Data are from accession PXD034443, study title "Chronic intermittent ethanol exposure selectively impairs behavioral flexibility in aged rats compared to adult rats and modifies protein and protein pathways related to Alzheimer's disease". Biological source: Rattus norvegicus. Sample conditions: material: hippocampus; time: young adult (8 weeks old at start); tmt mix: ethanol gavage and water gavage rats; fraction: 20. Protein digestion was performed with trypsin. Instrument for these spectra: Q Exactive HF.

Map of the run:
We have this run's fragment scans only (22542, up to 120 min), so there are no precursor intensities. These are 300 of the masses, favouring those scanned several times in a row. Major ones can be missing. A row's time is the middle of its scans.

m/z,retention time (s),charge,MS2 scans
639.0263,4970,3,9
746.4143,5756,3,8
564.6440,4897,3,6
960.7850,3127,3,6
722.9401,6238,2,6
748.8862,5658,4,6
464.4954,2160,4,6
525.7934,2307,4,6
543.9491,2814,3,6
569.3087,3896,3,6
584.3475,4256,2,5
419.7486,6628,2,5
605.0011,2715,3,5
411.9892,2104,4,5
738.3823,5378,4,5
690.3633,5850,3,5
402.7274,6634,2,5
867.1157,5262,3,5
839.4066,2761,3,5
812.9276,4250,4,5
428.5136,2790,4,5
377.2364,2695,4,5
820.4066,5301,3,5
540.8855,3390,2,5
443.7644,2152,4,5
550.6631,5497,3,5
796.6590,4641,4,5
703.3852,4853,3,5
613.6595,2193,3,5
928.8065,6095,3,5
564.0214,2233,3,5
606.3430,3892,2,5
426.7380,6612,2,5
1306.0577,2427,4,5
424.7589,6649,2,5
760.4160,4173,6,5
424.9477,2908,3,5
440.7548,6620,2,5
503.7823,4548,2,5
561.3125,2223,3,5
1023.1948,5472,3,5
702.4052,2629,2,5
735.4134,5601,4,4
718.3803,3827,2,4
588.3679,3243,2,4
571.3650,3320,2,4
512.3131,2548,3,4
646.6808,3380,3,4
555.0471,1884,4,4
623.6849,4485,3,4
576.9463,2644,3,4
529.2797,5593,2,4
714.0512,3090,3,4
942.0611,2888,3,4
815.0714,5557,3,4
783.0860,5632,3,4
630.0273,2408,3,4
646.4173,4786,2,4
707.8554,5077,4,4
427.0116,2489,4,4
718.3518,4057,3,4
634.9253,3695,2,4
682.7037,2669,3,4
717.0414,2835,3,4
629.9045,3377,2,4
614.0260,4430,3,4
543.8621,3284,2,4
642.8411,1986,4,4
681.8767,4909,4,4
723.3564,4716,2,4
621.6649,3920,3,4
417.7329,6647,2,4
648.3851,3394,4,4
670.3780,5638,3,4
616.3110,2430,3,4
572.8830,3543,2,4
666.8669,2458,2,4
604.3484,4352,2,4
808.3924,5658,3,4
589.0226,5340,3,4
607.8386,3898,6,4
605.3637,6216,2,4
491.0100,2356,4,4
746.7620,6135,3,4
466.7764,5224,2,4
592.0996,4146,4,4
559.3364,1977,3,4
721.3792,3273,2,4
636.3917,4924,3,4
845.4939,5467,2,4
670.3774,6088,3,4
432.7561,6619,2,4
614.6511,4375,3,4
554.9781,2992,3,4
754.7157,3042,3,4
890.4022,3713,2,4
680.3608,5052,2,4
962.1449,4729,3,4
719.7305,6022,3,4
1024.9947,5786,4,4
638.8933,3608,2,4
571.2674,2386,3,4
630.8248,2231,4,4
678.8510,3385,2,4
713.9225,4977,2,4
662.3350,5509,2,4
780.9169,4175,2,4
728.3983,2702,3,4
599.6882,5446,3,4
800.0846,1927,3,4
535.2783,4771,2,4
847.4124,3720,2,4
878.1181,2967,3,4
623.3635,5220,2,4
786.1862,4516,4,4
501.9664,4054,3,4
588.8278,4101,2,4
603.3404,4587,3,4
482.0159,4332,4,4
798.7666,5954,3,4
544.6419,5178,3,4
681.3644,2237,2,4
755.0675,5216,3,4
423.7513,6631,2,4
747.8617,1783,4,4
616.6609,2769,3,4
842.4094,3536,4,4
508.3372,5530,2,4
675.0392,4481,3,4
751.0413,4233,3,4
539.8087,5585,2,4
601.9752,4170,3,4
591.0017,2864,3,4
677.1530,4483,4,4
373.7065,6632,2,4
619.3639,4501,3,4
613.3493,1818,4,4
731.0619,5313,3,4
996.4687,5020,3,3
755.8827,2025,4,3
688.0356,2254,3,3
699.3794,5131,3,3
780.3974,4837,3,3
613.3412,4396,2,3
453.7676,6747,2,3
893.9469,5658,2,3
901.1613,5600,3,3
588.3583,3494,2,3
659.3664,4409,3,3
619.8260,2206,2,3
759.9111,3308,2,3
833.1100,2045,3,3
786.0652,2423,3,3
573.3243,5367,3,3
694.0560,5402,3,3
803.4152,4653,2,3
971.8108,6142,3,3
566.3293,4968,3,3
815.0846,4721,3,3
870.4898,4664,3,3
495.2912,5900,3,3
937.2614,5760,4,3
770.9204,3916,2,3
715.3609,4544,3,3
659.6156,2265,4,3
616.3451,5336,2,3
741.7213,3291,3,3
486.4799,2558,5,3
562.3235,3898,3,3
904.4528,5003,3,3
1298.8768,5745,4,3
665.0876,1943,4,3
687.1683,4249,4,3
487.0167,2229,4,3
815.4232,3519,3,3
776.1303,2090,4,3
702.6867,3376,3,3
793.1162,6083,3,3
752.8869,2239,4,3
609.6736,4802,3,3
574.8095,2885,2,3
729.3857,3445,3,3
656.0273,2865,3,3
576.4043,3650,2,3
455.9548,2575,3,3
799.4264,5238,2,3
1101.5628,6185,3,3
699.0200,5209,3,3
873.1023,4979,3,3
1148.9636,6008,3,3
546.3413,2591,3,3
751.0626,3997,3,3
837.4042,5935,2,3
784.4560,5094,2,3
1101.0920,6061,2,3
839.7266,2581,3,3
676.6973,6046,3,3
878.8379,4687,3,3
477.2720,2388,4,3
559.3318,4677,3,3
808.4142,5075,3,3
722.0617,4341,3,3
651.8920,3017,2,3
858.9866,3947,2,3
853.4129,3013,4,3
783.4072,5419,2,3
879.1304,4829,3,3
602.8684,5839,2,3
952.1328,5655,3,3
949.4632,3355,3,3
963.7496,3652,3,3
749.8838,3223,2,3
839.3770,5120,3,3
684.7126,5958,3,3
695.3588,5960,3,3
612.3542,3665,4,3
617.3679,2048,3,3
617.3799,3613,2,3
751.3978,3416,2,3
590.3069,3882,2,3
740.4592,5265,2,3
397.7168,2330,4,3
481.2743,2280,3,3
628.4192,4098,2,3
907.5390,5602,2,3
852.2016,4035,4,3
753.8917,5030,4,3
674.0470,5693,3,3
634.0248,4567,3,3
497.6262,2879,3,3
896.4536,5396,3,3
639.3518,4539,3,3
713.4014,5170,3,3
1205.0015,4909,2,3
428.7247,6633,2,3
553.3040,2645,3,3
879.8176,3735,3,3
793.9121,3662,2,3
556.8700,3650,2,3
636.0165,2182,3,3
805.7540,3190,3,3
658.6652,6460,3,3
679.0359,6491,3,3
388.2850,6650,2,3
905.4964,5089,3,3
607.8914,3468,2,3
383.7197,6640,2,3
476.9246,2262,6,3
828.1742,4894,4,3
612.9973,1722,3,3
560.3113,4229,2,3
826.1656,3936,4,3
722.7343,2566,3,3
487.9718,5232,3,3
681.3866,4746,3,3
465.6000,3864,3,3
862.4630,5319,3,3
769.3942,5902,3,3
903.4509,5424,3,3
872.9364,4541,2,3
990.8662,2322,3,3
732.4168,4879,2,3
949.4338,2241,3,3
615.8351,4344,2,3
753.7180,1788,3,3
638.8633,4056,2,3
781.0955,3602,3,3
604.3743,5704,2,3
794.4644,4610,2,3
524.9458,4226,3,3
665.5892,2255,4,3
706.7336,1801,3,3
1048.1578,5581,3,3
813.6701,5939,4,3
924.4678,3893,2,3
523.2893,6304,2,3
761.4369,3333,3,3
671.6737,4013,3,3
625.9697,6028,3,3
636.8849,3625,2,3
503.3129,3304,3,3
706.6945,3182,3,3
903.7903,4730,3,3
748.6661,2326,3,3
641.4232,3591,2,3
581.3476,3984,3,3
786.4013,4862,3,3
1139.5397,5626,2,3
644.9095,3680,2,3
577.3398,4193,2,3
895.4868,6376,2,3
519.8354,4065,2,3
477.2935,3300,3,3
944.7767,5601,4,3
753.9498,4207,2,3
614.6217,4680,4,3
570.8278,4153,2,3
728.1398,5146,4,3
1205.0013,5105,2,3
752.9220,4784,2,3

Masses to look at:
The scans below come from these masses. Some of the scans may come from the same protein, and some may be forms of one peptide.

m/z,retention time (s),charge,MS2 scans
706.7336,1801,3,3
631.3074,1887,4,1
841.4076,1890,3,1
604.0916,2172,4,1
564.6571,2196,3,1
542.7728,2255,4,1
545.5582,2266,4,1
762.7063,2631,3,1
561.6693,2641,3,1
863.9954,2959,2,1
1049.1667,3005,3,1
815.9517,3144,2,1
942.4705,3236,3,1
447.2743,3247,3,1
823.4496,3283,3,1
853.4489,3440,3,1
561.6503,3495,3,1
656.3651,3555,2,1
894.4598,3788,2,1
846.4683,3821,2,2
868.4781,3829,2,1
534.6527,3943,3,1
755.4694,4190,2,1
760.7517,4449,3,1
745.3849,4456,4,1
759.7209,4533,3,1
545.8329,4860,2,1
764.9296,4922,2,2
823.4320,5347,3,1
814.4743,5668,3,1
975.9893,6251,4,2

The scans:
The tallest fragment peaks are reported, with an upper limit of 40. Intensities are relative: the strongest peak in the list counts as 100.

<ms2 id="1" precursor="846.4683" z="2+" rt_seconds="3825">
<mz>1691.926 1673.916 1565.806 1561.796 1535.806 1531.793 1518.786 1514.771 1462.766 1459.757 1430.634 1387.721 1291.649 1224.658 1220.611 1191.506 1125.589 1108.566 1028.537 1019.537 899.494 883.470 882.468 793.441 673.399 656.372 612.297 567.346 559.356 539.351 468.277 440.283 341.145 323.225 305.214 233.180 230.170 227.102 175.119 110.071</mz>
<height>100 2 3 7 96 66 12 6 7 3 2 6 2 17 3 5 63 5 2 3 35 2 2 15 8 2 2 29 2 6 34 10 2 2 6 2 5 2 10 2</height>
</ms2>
Annotation:
mz,ion
175.119,y1
227.102,internal PE
305.214,tag ion
341.145,internal PEN
440.283,a1
468.277,b1
539.351,a2
559.356,y5
567.346,b2
612.297,internal PENSAL
656.372,y6-NH3
673.399,y6
793.441,b4
882.468,y8-NH3
883.470,y8-NH3 M+1
899.494,y8
1019.537,b6
1028.537,y9
1108.566,y10-NH3
1125.589,y10
1220.611,b8
1224.658,y11
1291.649,b9
1691.926,p
Shortlist:
  (tmtpro)-YVPEPENSALLR (high, 99%)
Protein: 26S proteasome non-ATPase regulatory subunit 2 (Psmd2, Q4FZT9)

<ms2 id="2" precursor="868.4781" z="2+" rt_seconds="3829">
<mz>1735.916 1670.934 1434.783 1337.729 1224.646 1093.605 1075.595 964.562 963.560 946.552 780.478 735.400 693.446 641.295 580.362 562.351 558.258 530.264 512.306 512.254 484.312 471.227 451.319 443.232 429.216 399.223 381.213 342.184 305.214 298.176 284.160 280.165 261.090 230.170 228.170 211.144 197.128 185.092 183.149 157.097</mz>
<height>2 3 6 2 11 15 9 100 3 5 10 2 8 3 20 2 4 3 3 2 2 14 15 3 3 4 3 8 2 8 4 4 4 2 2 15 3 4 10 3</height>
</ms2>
Annotation:
mz,ion
157.097,internal SP-CO
183.149,internal PL-CO
185.092,internal SP
197.128,b2-H2O
211.144,internal PL
261.090,internal ME
280.165,internal SPL-H2O
284.160,b3-H2O
298.176,internal SPL
305.214,tag ion
342.184,internal PLM
381.213,b4-H2O
399.223,b4
429.216,internal SPLM
451.319,y1
471.227,internal PLME
484.312,a5
512.306,b5
562.351,y2-H2O
580.362,y2
693.446,y3
780.478,y4
946.552,y6-H2O
964.562,y6
1075.595,y7-H2O
1093.605,y7
1224.646,y8
1337.729,y9
1434.783,y10
Shortlist:
  ITSPLMEPSSIEK(tmtpro) (high, 99%)
Protein: Proteasome subunit alpha type-5 (Psma5, P34064)

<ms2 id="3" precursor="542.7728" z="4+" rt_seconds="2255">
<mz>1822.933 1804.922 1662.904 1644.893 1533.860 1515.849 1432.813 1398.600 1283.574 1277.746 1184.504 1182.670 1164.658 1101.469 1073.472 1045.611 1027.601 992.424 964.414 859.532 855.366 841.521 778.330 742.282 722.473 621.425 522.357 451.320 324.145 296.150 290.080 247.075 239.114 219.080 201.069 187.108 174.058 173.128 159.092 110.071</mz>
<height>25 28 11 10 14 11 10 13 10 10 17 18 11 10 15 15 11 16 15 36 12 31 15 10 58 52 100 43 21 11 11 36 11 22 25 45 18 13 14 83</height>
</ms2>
Annotation:
mz,ion
110.071,Imm-H
159.092,Imm-W
219.080,a2
239.114,internal TH
247.075,b2
290.080,internal C(cam)E
296.150,internal HW-CO
324.145,internal HW
451.320,y1
522.357,y2
621.425,y3
722.473,y4
841.521,y5-H2O
859.532,y5
1027.601,y6-H2O
1045.611,y6
1164.658,y7-H2O
1182.670,y7
1277.746,y8-H2O
1432.813,y9
1515.849,y10-H2O
1533.860,y10
1644.893,y11-H2O
1662.904,y11
1804.922,y12-H2O
1822.933,y12
Shortlist:
  MDVC(cam)ETHLHWHTVAK(tmtpro) (high, 99%)
Protein: Amyloid-beta precursor protein (App, P08592)

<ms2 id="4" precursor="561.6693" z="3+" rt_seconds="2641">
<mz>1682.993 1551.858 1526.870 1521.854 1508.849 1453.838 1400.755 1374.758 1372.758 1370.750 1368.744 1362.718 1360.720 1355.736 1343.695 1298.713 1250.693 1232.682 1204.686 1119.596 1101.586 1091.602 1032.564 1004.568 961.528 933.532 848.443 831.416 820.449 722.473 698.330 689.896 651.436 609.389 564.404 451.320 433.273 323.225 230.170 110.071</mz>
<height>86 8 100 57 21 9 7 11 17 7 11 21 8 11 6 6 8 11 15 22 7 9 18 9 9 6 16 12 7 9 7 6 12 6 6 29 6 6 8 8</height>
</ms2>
Annotation:
mz,ion
451.320,y1
564.404,y2
651.436,y3
722.473,y4
820.449,a4
831.416,b4-NH3
848.443,b4
933.532,a5
961.528,b5
1004.568,a6
1032.564,b6
1091.602,a7
1101.586,b7-H2O
1119.596,b7
1204.686,a8
1232.682,b8
1682.993,p
Shortlist:
  (tmtpro)-REEELASLK(tmtpro) (high, 99%)
Protein: Adenylyltransferase and sulfurtransferase MOCS3 (Mocs3, A0ABK0L1R3)

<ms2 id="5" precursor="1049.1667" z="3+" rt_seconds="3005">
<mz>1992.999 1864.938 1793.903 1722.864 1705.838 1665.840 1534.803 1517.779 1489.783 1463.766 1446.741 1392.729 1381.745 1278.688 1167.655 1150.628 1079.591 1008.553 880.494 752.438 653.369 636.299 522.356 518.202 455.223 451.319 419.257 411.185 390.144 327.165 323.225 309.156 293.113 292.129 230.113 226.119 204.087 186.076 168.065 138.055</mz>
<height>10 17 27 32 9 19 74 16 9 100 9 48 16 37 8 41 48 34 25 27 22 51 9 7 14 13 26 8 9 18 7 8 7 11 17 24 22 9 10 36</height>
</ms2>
Annotation:
mz,ion
226.119,internal QP
230.113,internal QT
292.129,y2-H2O
293.113,y2-NH3
309.156,internal PQT-H2O
327.165,internal PQT
390.144,internal M(ox)NQ
411.185,y3
419.257,b1
455.223,internal QPQT
636.299,y5
653.369,b3
752.438,b4
880.494,b5
1008.553,b6
1079.591,b7
1150.628,b8
1278.688,b9
1392.729,b10
1446.741,b11-NH3
1463.766,b11
1517.779,b12-NH3
1534.803,b12
1665.840,b13
1705.838,b14-NH3
1722.864,b14
1793.903,b15
1864.938,b16
1992.999,b17
Shortlist:
  (tmtpro)-NPHVQQAAQNAAMGAAQGAM(ox)NQPQTQY (high, 99%)
Protein: Secretory carrier-associated membrane protein 5 (Scamp5, Q9JKE3)

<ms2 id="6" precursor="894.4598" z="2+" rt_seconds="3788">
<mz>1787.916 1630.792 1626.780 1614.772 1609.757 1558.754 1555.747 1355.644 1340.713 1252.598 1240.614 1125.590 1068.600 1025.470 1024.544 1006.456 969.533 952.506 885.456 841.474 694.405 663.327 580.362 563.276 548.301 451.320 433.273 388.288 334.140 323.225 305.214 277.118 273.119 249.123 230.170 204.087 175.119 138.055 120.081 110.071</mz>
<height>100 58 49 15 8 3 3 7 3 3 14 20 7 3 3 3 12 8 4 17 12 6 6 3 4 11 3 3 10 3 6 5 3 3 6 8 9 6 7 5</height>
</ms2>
Annotation:
mz,ion
120.081,Imm-F
175.119,y1
305.214,tag ion
433.273,b1
548.301,b2
663.327,b3
885.456,p-H2O++
1024.544,y9
1025.470,b7
1125.590,y10
1240.614,y11
1252.598,b9
1355.644,y12
1787.916,p
Shortlist:
  (tmtpro)-QDDTSSSINFLTR (high, 99%)
Protein: DNA polymerase beta (Polb, P06766)

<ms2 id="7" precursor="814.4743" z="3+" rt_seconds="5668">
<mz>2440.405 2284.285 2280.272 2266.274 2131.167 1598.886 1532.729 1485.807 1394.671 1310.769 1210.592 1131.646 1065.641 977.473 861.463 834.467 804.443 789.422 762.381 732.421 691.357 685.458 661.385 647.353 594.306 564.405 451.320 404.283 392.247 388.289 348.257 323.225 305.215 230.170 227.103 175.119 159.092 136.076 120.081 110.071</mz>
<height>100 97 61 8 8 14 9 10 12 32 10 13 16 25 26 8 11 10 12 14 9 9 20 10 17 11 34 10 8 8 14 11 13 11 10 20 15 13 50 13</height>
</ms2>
Annotation:
mz,ion
120.081,Imm-F
175.119,y1
305.215,tag ion
392.247,b1
1131.646,b4
1310.769,y11
1485.807,b7
1598.886,b8
Shortlist:
  (tmtpro)-SFC(cam)K(tmtpro)PQELLSLLIER (fairly high, 90%)
Protein: SOS Ras/Rho guanine nucleotide exchange factor 2 (Sos2, A0ABK0M1M3)

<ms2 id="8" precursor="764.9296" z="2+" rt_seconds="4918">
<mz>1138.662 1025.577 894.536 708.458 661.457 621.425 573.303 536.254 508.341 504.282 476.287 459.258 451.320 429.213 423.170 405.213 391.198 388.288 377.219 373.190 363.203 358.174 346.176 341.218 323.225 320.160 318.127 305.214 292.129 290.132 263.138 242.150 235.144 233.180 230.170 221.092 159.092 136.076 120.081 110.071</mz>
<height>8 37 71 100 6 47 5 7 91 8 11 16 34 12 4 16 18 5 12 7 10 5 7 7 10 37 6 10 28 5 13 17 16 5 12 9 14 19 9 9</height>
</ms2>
Annotation:
mz,ion
136.076,Imm-Y
159.092,Imm-W
221.092,internal YG
235.144,a2
242.150,internal GAL
263.138,b2
290.132,internal MW-CO
292.129,internal YGA
305.214,tag ion
318.127,internal MW
320.160,b3
363.203,a4
373.190,b4-H2O
391.198,b4
405.213,internal YGAL
451.320,y1
476.287,a5
504.282,b5
508.341,y2
621.425,y3
708.458,y4
894.536,y5
1025.577,y6
1138.662,y7
Shortlist:
  VYGALMWSLGK(tmtpro) (high, 99%)
Protein: EH domain-containing protein 3 (Ehd3, Q8R491) (or a close relative)

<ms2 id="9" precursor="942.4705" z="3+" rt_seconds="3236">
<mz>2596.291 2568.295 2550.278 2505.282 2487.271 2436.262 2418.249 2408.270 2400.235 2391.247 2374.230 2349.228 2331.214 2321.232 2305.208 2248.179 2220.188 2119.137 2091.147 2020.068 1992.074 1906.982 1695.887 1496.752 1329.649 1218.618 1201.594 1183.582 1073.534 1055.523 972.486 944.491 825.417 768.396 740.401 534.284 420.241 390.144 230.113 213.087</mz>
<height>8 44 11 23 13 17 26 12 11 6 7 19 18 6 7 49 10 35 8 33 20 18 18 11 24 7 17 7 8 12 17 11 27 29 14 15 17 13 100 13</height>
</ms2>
Annotation:
mz,ion
213.087,y2-NH3
230.113,y2
390.144,y3
420.241,b1
534.284,b3
740.401,a5
768.396,b5
825.417,b6
944.491,a7
972.486,b7
1055.523,b8-H2O
1073.534,b8
1183.582,b9-H2O
1201.594,b9
1329.649,b10
1496.752,y13
1695.887,b13
1906.982,b15
1992.074,a16
2020.068,b16
2091.147,a17
2119.137,b17
2220.188,a18
2248.179,b18
2321.232,a19
2331.214,b19-H2O
2349.228,b19
2408.270,a20
2418.249,b20-H2O
2436.262,b20
2568.295,a21
2596.291,b21
Shortlist:
  (tmtpro)-DGGPHGFTQQPLRPNLVETSC(cam)PN (high, 99%)
Protein: dipeptidyl-peptidase IV (Dpp8, A6J5D8)

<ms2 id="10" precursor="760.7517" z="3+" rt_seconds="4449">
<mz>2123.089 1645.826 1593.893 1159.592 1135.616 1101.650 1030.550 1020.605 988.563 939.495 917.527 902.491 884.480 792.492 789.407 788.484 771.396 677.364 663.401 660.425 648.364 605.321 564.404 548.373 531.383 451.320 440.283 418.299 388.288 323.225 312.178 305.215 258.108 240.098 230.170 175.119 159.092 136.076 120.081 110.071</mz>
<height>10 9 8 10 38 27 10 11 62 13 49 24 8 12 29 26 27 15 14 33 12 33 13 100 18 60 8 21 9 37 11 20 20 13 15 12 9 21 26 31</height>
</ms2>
Annotation:
mz,ion
240.098,internal EQ-H2O
258.108,internal EQ
305.215,tag ion
418.299,b1
451.320,y1
531.383,b2
548.373,y2
660.425,b3
663.401,y3
788.484,b4
902.491,y5-NH3
917.527,b5
988.563,b6
1030.550,y6-H2O
1101.650,b7
Shortlist:
  (tmtpro)-LLEQEALMEQQDPK(tmtpro) (high, 99%)
Protein: Formin-like 2 (Fmnl2, A0ABK0LBX3)

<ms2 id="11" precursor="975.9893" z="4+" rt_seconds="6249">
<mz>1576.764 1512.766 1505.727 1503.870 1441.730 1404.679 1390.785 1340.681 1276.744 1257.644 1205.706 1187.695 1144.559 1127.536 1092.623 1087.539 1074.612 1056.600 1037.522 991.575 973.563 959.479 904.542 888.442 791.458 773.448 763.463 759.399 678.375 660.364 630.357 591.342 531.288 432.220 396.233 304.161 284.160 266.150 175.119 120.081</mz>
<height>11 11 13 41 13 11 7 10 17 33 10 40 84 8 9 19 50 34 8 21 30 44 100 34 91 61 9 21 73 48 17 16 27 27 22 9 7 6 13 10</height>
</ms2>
Annotation:
mz,ion
120.081,Imm-F
175.119,y1
266.150,y4++
304.161,y2
432.220,y3
531.288,y4
591.342,b4
630.357,y5
660.364,b5-H2O
678.375,b5
759.399,y6
763.463,a6
773.448,b6-H2O
791.458,b6
888.442,y7
904.542,b7
959.479,y8
973.563,b8-H2O
991.575,b8
1074.612,b9-H2O
1087.539,y9
1092.623,b9
1127.536,y10-NH3
1144.559,y10
1187.695,b10-H2O
1205.706,b10
1257.644,y11
1276.744,b11
1340.681,y12-CH4SO
1390.785,b12
1404.679,y12
1441.730,y13-CH4SO
1503.870,b13
1505.727,y13
1512.766,y14-CH4SO
1576.764,y14
Shortlist:
  (tmtpro)-ASGASILSTLANLEGEETFEATM(ox)LGQAEEVVQER (high, 99%)
Protein: T-complex protein 1 subunit alpha (Tcp1, P28480)

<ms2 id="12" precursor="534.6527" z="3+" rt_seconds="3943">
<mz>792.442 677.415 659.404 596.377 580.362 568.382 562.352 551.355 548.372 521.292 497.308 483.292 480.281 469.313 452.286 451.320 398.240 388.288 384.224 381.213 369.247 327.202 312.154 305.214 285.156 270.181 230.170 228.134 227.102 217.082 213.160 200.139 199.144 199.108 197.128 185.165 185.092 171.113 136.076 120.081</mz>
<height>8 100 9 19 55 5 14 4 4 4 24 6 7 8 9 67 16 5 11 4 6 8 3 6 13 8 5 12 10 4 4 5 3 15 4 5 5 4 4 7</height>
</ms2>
Annotation:
mz,ion
171.113,b2
185.165,internal VI-CO
199.108,internal PE-CO
199.144,internal VV
200.139,internal VQ-CO
213.160,internal VI
217.082,internal TD
227.102,internal PE
228.134,internal VQ
270.181,b3
285.156,internal GVQ
305.214,tag ion
327.202,internal VQV
381.213,b4-NH3
384.224,internal GVQV
398.240,b4
451.320,y1
469.313,a5
480.281,b5-NH3
497.308,b5
562.352,y2-H2O
568.382,a6
580.362,y2
596.377,b6
659.404,y3-H2O
677.415,y3
792.442,y4
Shortlist:
  LGVQVVITDPEK(tmtpro) (high, 99%)
Protein: T-complex protein 1 subunit alpha (Tcp1, P28480)

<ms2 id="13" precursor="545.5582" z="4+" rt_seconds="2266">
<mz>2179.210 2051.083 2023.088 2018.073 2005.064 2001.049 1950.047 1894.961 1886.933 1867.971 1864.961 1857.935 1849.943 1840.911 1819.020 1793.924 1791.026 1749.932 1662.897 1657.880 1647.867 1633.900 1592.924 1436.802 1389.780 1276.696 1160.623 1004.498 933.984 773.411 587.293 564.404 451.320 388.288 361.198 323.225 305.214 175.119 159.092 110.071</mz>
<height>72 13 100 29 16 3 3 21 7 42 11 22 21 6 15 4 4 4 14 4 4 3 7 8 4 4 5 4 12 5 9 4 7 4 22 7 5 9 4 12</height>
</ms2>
Annotation:
mz,ion
159.092,Imm-W
175.119,y1
305.214,tag ion
361.198,y2
587.293,y4
773.411,b4-NH3
1160.623,b7
1276.696,y7
1389.780,y8
1592.924,b8
1647.867,y10
1791.026,a10
1819.020,b10
2179.210,p
Shortlist:
  (tmtpro)-AREELQEK(tmtpro)PEWR (high, 99%)
Protein: Similar to 3110080A02Rik protein (Predicted) (Ttpal, A6JX39)

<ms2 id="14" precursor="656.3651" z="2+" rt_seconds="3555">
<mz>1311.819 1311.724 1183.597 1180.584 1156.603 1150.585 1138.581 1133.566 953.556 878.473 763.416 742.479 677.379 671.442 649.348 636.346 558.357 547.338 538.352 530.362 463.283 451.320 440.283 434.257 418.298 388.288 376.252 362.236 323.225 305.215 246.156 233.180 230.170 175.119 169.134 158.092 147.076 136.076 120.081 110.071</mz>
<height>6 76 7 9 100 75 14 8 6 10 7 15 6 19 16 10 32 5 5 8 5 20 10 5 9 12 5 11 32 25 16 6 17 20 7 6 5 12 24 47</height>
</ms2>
Annotation:
mz,ion
120.081,Imm-F
158.092,y1-NH3
175.119,y1
305.215,tag ion
434.257,b1
547.338,b2
636.346,y6
763.416,b4
878.473,y8
1311.724,p
Shortlist:
  (tmtpro)-ELESVAGFR (fairly high, 90%)
Protein: Phosphatidylinositol-3,5-bisphosphate 3-phosphatase MTMR3 (Mtmr3, Q5PQT2)

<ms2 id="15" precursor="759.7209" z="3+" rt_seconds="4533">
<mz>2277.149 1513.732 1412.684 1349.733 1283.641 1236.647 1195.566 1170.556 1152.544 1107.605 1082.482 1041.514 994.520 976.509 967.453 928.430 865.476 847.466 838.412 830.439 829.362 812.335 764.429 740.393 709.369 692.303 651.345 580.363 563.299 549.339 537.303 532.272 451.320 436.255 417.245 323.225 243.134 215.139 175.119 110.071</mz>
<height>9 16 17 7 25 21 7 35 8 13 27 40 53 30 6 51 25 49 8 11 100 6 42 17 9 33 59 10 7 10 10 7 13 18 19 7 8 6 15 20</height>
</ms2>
Annotation:
mz,ion
110.071,Imm-H
175.119,y1
215.139,internal LT
243.134,internal EL
417.245,y3
436.255,b1
532.272,y4
537.303,b2
651.345,b3
692.303,y5
764.429,b4
812.335,y6-NH3
829.362,y6
847.466,b5-H2O
865.476,b5
928.430,y7
976.509,b6-H2O
994.520,b6
1041.514,y8
1107.605,b7
1152.544,y9-H2O
1170.556,y9
1236.647,b8
1283.641,y10
1349.733,b9
1412.684,y11
1513.732,y12
2277.149,p
Shortlist:
  (tmtpro)-MTNLTELELVHC(cam)DLER (high, 99%)
Protein: Volume-regulated anion channel subunit LRRC8C (Lrrc8c, Q498T9)

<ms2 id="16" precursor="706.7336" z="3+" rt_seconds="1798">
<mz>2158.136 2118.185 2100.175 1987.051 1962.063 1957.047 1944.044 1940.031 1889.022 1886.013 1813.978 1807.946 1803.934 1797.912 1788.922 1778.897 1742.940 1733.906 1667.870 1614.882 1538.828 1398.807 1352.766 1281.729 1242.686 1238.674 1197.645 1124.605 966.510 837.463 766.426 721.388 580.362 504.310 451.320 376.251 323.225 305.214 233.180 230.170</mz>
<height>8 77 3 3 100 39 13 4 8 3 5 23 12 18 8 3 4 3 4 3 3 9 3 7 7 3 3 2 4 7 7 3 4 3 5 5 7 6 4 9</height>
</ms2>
Annotation:
mz,ion
305.214,tag ion
376.251,b1
451.320,y1
504.310,b2
580.362,y2
766.426,y4
837.463,y5
966.510,y6
1281.729,b6
1352.766,b7
1398.807,y7
1538.828,b9
1614.882,y9
1667.870,b10
1742.940,y10
2118.185,p
Shortlist:
  (tmtpro)-AQTDK(tmtpro)EAGEEK(tmtpro) (high, 99%)
Protein: Testis expressed 2 (Tex2, G3V9L1)

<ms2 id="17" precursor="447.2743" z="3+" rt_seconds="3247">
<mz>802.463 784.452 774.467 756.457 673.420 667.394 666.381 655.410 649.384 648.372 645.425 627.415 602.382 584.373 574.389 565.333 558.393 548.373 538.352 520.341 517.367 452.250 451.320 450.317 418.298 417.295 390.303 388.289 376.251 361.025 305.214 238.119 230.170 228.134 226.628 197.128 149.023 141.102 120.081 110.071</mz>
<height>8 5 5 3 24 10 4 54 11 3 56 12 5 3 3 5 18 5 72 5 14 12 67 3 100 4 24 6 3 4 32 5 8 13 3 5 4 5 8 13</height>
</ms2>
Annotation:
mz,ion
305.214,tag ion
390.303,a1
418.298,b1
451.320,y1
520.341,y2-H2O
538.352,y2
645.425,a4
649.384,y3-H2O
655.410,b4-H2O
667.394,y3
673.420,b4
774.467,a5
784.452,b5-H2O
802.463,b5
Shortlist:
  (tmtpro)-LGPTESK(tmtpro) (medium, 75%)
Protein: Cyclin-dependent kinase inhibitor 1C (P57), isoform CRA_d (Cdkn1c, A6HYB6), if the peptide is right

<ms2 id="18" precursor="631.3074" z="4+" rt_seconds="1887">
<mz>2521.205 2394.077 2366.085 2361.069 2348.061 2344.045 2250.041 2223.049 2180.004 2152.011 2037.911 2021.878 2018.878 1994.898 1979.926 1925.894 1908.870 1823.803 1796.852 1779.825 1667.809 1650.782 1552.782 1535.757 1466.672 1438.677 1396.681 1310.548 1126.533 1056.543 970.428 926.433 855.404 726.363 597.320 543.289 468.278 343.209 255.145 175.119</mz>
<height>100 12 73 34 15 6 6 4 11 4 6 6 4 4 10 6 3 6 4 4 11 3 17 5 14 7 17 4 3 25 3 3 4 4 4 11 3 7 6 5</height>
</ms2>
Annotation:
mz,ion
175.119,y1
255.145,y2-NH3
343.209,y3
468.278,b1
543.289,y5
597.320,b2
726.363,b3
855.404,b4
926.433,y8-NH3
970.428,b5
1056.543,y9
1126.533,b6
1396.681,y12
1438.677,a9
1466.672,b9
1535.757,y13-NH3
1552.782,y13
1650.782,y14-NH3
1667.809,y14
1779.825,y15-NH3
1796.852,y15
1908.870,y16-NH3
1925.894,y16
1979.926,b13
2037.911,y17-NH3
2152.011,a15
2180.004,b15
Shortlist:
  (tmtpro)-YEEEDRPNEIREDAEAPR (high, 99%)
Protein: CXADR-like membrane protein (Clmp, Q8K1G0)

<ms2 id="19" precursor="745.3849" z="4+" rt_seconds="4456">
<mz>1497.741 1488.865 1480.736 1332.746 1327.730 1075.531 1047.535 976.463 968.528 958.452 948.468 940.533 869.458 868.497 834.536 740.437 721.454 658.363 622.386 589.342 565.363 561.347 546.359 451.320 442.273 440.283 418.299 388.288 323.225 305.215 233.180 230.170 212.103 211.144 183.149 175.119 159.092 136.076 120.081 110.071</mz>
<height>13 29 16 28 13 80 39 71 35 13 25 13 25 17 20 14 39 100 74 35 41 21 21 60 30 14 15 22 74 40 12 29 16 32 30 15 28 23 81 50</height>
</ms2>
Annotation:
mz,ion
110.071,Imm-H
120.081,Imm-F
159.092,Imm-W
305.215,tag ion
451.320,y1
565.363,y3
740.437,b4
868.497,b5
1480.736,b11-H2O
Shortlist:
  (tmtpro)-AQHVQVEEGSEPDGFWEALGGK(tmtpro) (low, 60%)
Protein: Gelsolin (Gsn, Q68FP1), if the peptide is right

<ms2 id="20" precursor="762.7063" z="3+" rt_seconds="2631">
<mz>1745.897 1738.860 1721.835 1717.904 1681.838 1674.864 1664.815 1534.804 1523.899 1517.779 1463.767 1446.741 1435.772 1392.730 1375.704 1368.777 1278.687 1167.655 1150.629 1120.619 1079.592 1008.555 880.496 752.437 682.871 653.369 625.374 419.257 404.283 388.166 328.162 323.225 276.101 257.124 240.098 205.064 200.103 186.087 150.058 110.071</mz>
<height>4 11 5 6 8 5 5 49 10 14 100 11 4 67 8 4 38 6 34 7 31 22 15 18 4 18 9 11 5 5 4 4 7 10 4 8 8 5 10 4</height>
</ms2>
Against scan 5, the neutral mass is about 859.38 Da lighter. The peaks in common include scan 5's b5, b6, b7, b8, b9, b10, b11 and b12.
Annotation:
mz,ion
110.071,Imm-H
150.058,y1
186.087,internal NA
200.103,internal QA
205.064,internal M(ox)G
257.124,internal QQ
276.101,internal AM(ox)G
328.162,internal QQA
388.166,y4-H2O
419.257,b1
625.374,a3
653.369,b3
752.437,b4
880.496,b5
1008.555,b6
1079.592,b7
1150.629,b8
1278.687,b9
1375.704,b10-NH3
1392.730,b10
1435.772,a11
1446.741,b11-NH3
1463.767,b11
1517.779,b12-NH3
1534.804,b12
1664.815,b13-NH3
1674.864,b14-CH4SO
1681.838,b13
1721.835,b14-NH3
1738.860,b14
1745.897,b15-CH4SO
Shortlist:
  (tmtpro)-NPHVQQAAQNAAM(ox)GAAQGAM (high, 99%)
Protein: Secretory carrier-associated membrane protein 5 (Scamp5, Q9JKE3)

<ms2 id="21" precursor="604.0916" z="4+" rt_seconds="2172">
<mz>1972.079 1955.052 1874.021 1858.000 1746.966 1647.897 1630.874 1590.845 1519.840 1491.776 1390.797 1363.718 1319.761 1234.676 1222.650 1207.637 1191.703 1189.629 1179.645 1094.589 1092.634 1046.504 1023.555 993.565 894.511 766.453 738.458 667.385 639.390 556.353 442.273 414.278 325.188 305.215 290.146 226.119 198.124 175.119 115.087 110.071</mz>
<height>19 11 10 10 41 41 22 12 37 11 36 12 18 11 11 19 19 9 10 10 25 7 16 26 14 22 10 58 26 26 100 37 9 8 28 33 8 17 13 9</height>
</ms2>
Annotation:
mz,ion
110.071,Imm-H
175.119,y1
198.124,internal PQ-CO
226.119,internal PQ
290.146,y2
305.215,tag ion
325.188,b3-H2O++
414.278,a1
442.273,b1
639.390,a3
667.385,b3
738.458,a4
766.453,b4
894.511,b5
993.565,y6
1023.555,b6
1092.634,y7
1094.589,b7
1191.703,y8
1222.650,b8
1319.761,y9
1390.797,y10
1519.840,y11
1630.874,y12-NH3
1647.897,y12
1746.966,y13
1858.000,y14-NH3
1955.052,y15-NH3
1972.079,y15
Shortlist:
  (tmtpro)-HPQVQEAQVVGVK(tmtpro)DDR (high, 99%)
Protein: Medium-chain acyl-CoA ligase ACSF2, mitochondrial (Acsf2, Q499N5)

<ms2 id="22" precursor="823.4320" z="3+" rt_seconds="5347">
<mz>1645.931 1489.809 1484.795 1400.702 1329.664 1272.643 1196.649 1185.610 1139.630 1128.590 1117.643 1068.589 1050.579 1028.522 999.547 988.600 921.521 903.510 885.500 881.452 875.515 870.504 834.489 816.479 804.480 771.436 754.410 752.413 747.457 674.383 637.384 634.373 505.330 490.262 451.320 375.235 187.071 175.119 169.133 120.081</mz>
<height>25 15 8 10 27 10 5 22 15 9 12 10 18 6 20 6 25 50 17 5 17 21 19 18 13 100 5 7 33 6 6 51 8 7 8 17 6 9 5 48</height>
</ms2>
Annotation:
mz,ion
120.081,Imm-F
175.119,y1
187.071,internal GE
375.235,y3
490.262,y4
505.330,b2
634.373,b3
674.383,y6
747.457,b4
754.410,y7-NH3
771.436,y7
816.479,b5-H2O
834.489,b5
870.504,y8
903.510,b6-H2O
921.521,b6
999.547,y9
1050.579,b7-H2O
1068.589,b7
1128.590,y10
1139.630,b8
1185.610,y11
1196.649,b9
1272.643,y12
1329.664,y13
1400.702,y14
Shortlist:
  (tmtpro)-SLELSSFAGSGEEVPAIDSLR (high, 99%)
Protein: Phosphatidylinositol-3,5-bisphosphate 3-phosphatase MTMR3 (Mtmr3, Q5PQT2)

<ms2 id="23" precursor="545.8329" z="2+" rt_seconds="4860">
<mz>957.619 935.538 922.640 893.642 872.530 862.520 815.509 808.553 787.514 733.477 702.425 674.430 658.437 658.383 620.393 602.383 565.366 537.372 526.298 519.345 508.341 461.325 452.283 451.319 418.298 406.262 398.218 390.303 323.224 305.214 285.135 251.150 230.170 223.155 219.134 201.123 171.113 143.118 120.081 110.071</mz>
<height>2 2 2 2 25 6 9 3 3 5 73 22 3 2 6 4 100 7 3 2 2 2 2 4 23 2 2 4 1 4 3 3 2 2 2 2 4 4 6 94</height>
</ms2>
Annotation:
mz,ion
110.071,Imm-H
120.081,Imm-F
143.118,internal LG-CO
171.113,internal LG
201.123,y2-H2O
219.134,y2
223.155,internal HL-CO
251.150,internal HL
285.135,internal FH
305.214,tag ion
390.303,a1
398.218,internal FHL
418.298,b1
526.298,y5
537.372,a2
565.366,b2
674.430,a3
702.425,b3
787.514,a4
815.509,b4
872.530,b5
Shortlist:
  (tmtpro)-LFHLGLS (fairly high, 90%)
Protein: Sulfide:quinone oxidoreductase, mitochondrial (Sqor, A0A9K3Y7D1)

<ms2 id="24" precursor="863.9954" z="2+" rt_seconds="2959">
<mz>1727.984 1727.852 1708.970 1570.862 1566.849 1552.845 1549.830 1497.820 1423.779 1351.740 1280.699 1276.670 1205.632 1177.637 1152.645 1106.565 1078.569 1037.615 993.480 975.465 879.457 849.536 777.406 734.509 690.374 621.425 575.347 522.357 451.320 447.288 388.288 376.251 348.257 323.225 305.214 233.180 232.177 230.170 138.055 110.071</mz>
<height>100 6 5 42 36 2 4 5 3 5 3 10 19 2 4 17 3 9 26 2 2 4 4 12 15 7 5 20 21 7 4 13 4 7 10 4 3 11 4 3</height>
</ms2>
Annotation:
mz,ion
305.214,tag ion
348.257,a1
376.251,b1
447.288,b2
451.320,y1
522.357,y2
575.347,b3
621.425,y3
690.374,b4
734.509,y4
777.406,b5
849.536,y5
975.465,b7-H2O
993.480,b7
1037.615,y7
1078.569,a8
1106.565,b8
1152.645,y8
1177.637,a9
1205.632,b9
1276.670,b10
1280.699,y9
1351.740,y10
Shortlist:
  (tmtpro)-AAQDSTDLVAK(tmtpro) (high, 99%)
Protein: T-complex protein 1 subunit alpha (Tcp1, P28480)

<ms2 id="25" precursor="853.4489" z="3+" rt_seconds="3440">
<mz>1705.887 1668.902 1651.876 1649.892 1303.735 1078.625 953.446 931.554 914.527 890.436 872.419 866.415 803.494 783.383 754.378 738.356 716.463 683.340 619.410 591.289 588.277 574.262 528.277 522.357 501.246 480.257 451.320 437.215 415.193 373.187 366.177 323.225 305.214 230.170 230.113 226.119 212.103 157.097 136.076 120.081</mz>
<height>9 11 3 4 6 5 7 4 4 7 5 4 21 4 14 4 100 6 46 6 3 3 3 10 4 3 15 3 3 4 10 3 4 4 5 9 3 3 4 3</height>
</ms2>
Annotation:
mz,ion
120.081,Imm-F
136.076,Imm-Y
212.103,b2-H2O
226.119,internal PQ
230.113,b2
305.214,tag ion
366.177,internal PGPN
373.187,internal PQF
415.193,b4
437.215,internal PNPQ
451.320,y1
501.246,internal PQFQ
522.357,y2
528.277,b5
588.277,internal PQFQS
591.289,internal PGPNPQ
619.410,y3
716.463,y4
803.494,y5
872.419,b8-H2O
890.436,b8
914.527,y6-NH3
931.554,y6
1078.625,y7
1303.735,y9
1651.876,y13-NH3
1668.902,y13
Shortlist:
  TQQGLYQAPGPNPQFQSPPAK(tmtpro) (high, 99%)
Protein: Breast cancer anti-estrogen resistance protein 1 (Bcar1, Q63767)

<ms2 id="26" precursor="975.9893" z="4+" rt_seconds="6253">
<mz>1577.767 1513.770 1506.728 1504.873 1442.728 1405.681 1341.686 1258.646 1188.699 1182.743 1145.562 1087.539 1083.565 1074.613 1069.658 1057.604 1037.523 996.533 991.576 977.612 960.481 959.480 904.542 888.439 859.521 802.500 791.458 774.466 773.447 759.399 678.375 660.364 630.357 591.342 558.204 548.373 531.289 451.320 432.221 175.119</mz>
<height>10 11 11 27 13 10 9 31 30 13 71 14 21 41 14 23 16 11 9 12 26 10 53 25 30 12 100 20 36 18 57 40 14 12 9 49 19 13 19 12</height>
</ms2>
Same precursor as scan 11 and at about the same time. The peaks in common include that scan's y1, y3, y4, y5, y6, y7, y8 and y9.
Annotation:
mz,ion
175.119,y1
432.221,y3
531.289,y4
591.342,b4
630.357,y5
660.364,b5-H2O
678.375,b5
759.399,y6
773.447,b6-H2O
791.458,b6
888.439,y7
904.542,b7
959.480,y8
991.576,b8
1074.613,b9-H2O
1087.539,y9
Shortlist:
  (tmtpro)-ASGASILSTLANLEGEETFEATM(ox)LGQAEEVVQER (fairly high, 90%)
Protein: T-complex protein 1 subunit alpha (Tcp1, P28480)

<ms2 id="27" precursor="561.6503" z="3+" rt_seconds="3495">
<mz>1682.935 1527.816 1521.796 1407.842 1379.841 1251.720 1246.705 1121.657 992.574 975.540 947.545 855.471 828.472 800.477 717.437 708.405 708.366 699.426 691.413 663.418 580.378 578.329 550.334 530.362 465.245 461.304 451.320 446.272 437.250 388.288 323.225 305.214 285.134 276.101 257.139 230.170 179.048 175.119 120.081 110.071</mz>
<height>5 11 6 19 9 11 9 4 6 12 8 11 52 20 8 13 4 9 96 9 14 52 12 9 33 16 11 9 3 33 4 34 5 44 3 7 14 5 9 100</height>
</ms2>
Annotation:
mz,ion
110.071,Imm-H
120.081,Imm-F
179.048,y1
257.139,internal HF-CO
276.101,y2
285.134,internal HF
305.214,tag ion
437.250,a1
465.245,b1
530.362,internal K(tmtpro)P
550.334,a2
578.329,b2
580.378,internal FK(tmtpro)
663.418,a3
691.413,b3
708.405,y3
717.437,internal HFK(tmtpro)
800.477,a4
828.472,b4
855.471,y4
947.545,a5
975.540,b5
1379.841,a6
1407.842,b6
1682.935,p
Shortlist:
  (tmtpro)-C(cam)ILHFK(tmtpro)PC(cam) (high, 99%)
Protein: Oxysterol-binding protein (Osbpl2, A6KMB6)

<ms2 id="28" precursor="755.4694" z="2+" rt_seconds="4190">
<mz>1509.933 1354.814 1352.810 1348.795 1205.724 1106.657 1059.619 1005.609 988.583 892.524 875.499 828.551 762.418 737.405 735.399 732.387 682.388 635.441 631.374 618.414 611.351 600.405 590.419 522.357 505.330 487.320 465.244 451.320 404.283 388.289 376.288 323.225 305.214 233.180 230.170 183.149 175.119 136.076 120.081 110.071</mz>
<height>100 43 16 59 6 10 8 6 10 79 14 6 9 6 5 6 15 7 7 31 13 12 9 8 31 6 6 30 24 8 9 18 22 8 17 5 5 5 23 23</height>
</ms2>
Annotation:
mz,ion
305.214,tag ion
376.288,a1
404.283,b1
451.320,y1
487.320,b2-H2O
505.330,b2
590.419,a3
600.405,b3-H2O
611.351,y2
618.414,b3
682.388,y3
828.551,b5
875.499,y5-NH3
892.524,y5
988.583,y6-NH3
1005.609,y6
1059.619,b7
1106.657,y7
1509.933,p
Shortlist:
  (tmtpro)-VTIPLAC(cam)K(tmtpro) (high, 99%)
Protein: Sphingosine-1-phosphate phosphatase 1 (Sgpp1, F1LPB0)

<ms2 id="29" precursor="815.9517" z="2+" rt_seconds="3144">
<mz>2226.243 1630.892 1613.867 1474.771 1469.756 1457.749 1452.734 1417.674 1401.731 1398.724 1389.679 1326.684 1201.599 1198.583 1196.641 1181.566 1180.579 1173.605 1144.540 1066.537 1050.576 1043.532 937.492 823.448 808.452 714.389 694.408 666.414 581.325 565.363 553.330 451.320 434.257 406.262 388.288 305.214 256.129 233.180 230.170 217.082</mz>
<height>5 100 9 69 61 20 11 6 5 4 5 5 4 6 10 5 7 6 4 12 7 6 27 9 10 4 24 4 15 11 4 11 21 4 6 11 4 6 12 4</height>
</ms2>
Annotation:
mz,ion
305.214,tag ion
406.262,a1
434.257,b1
451.320,y1
553.330,a2
565.363,y2
581.325,b2
666.414,a3
694.408,b3
808.452,b4
823.448,y4
937.492,b5
1050.576,y6
1066.537,b6
1180.579,b7
1630.892,p
Shortlist:
  (tmtpro)-EFLNEENK(tmtpro) (high, 99%)
Protein: Formin-like 2 (Fmnl2, A0ABK0LBX3)

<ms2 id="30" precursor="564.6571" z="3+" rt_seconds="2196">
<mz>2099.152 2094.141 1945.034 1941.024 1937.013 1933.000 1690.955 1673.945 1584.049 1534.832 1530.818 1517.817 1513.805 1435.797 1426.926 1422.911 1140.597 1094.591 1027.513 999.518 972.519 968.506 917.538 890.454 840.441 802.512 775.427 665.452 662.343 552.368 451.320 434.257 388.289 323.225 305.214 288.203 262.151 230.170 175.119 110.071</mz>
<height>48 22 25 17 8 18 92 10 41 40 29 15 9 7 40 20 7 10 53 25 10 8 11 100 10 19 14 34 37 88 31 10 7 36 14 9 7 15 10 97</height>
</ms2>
Annotation:
mz,ion
110.071,Imm-H
305.214,tag ion
434.257,b1
451.320,y1
552.368,y2
662.343,b3
665.452,y3
775.427,b4
802.512,y4
890.454,b5
917.538,y5
999.518,a6
1027.513,b6
1140.597,b7
Shortlist:
  (tmtpro)-ENNIDHITK(tmtpro) (high, 99%)
Protein: Acyl-CoA-binding domain-containing protein 6 (Acbd6, Q5RJK8)

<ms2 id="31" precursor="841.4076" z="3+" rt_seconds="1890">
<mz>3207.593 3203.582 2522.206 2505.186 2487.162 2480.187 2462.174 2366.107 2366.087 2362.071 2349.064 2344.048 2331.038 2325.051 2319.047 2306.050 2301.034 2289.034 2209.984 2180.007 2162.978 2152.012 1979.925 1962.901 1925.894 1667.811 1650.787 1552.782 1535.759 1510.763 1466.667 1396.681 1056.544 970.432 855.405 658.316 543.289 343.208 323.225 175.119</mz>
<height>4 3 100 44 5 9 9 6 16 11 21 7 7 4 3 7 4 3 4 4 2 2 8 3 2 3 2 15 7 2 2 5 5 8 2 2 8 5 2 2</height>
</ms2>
The same neutral mass as scan 18, at another charge and at about the same time. Recurring here: scan 18's y1, y3, y5, y9, y12, y13, y14 and y16.
Annotation:
mz,ion
175.119,y1
343.208,y3
543.289,y5
658.316,y6
855.405,b4
970.432,b5
1056.544,y9
1396.681,y12
1466.667,b9
1535.759,y13-NH3
1552.782,y13
1650.787,y14-NH3
1667.811,y14
1925.894,y16
1962.901,b13-NH3
1979.925,b13
2152.012,a15
2162.978,b15-NH3
2180.007,b15
2522.206,p
Shortlist:
  (tmtpro)-YEEEDRPNEIREDAEAPR (high, 99%)
Protein: CXADR-like membrane protein (Clmp, Q8K1G0)

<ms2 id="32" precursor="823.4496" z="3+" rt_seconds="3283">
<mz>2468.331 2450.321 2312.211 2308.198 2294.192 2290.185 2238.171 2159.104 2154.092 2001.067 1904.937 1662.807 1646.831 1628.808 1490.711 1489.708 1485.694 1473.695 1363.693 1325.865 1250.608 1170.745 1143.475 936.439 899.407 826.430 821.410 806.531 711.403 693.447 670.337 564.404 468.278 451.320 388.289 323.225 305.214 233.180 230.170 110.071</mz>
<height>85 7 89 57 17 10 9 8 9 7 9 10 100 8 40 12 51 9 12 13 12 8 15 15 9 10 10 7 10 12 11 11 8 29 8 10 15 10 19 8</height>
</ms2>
Annotation:
mz,ion
305.214,tag ion
451.320,y1
468.278,b1
564.404,y2
670.337,b3
693.447,y3
806.531,y4
899.407,b5
1143.475,b7
1325.865,y6
1662.807,b9
1904.937,b11
2001.067,y12
2468.331,p
Shortlist:
  (tmtpro)-YSDNDEDSK(tmtpro)IELK(tmtpro) (high, 99%)
Protein: Lamina-associated polypeptide 2, isoform beta (Tmpo, Q62733)

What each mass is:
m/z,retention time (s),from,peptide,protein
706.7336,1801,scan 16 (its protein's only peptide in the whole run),(tmtpro)-AQTDK(tmtpro)EAGEEK(tmtpro),Tex2 (rests on one peptide)
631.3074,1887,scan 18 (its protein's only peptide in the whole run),(tmtpro)-YEEEDRPNEIREDAEAPR,Clmp (rests on one peptide)
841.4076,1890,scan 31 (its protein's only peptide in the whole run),(tmtpro)-YEEEDRPNEIREDAEAPR,Clmp (rests on one peptide)
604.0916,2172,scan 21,(tmtpro)-HPQVQEAQVVGVK(tmtpro)DDR,Acsf2
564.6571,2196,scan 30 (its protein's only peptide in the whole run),(tmtpro)-ENNIDHITK(tmtpro),Acbd6 (rests on one peptide)
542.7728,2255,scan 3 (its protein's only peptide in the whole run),MDVC(cam)ETHLHWHTVAK(tmtpro),App (rests on one peptide)
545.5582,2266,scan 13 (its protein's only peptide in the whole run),(tmtpro)-AREELQEK(tmtpro)PEWR,Ttpal (rests on one peptide)
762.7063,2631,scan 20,(tmtpro)-NPHVQQAAQNAAM(ox)GAAQGAM,Scamp5
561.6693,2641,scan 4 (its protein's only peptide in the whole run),(tmtpro)-REEELASLK(tmtpro),Mocs3 (rests on one peptide)
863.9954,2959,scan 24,(tmtpro)-AAQDSTDLVAK(tmtpro),Tcp1
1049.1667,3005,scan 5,(tmtpro)-NPHVQQAAQNAAMGAAQGAM(ox)NQPQTQY,Scamp5
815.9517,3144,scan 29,(tmtpro)-EFLNEENK(tmtpro),Fmnl2
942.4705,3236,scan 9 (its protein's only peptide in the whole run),(tmtpro)-DGGPHGFTQQPLRPNLVETSC(cam)PN,Dpp8 (rests on one peptide)
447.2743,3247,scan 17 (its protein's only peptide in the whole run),(tmtpro)-LGPTESK(tmtpro) (uncertain),"Cdkn1c, if the peptide is right (rests on one peptide)"
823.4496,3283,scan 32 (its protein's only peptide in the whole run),(tmtpro)-YSDNDEDSK(tmtpro)IELK(tmtpro),Tmpo (rests on one peptide)
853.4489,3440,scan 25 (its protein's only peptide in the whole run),TQQGLYQAPGPNPQFQSPPAK(tmtpro),Bcar1 (rests on one peptide)
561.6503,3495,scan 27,(tmtpro)-C(cam)ILHFK(tmtpro)PC(cam),Osbpl2
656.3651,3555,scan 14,(tmtpro)-ELESVAGFR,Mtmr3
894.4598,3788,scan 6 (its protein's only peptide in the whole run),(tmtpro)-QDDTSSSINFLTR,Polb (rests on one peptide)
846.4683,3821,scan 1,(tmtpro)-YVPEPENSALLR,Psmd2
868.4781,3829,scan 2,ITSPLMEPSSIEK(tmtpro),Psma5
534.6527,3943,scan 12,LGVQVVITDPEK(tmtpro),Tcp1
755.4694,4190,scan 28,(tmtpro)-VTIPLAC(cam)K(tmtpro),Sgpp1
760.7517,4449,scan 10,(tmtpro)-LLEQEALMEQQDPK(tmtpro),Fmnl2
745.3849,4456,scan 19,(tmtpro)-AQHVQVEEGSEPDGFWEALGGK(tmtpro) (uncertain),"Gsn, if the peptide is right"
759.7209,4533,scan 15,(tmtpro)-MTNLTELELVHC(cam)DLER,Lrrc8c
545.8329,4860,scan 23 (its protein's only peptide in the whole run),(tmtpro)-LFHLGLS,Sqor (rests on one peptide)
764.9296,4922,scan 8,VYGALMWSLGK(tmtpro),Ehd3 (or a close relative)
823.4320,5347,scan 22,(tmtpro)-SLELSSFAGSGEEVPAIDSLR,Mtmr3
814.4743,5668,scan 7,(tmtpro)-SFC(cam)K(tmtpro)PQELLSLLIER,Sos2
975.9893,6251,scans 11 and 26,(tmtpro)-ASGASILSTLANLEGEETFEATM(ox)LGQAEEVVQER,Tcp1

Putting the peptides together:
- Scans 5 and 20: 2 peptides of Secretory carrier-associated membrane protein 5 (Scamp5, Q9JKE3). These scans cover residues 197-223 of its 235 residues.
- Scans 10 and 29: 2 peptides of Formin-like 2 (Fmnl2, A0ABK0LBX3). These scans cover residues 124-131 and 1008-1021 of its 1098 residues.
- Scans 11, 12, 24 and 26: 3 peptides of T-complex protein 1 subunit alpha (Tcp1, P28480). These scans cover residues 248-259, 322-355 and 456-466 of its 556 residues.
- Scans 14 and 22: 2 peptides of Phosphatidylinositol-3,5-bisphosphate 3-phosphatase MTMR3 (Mtmr3, Q5PQT2). These scans cover residues 201-209 and 643-663 of its 1194 residues.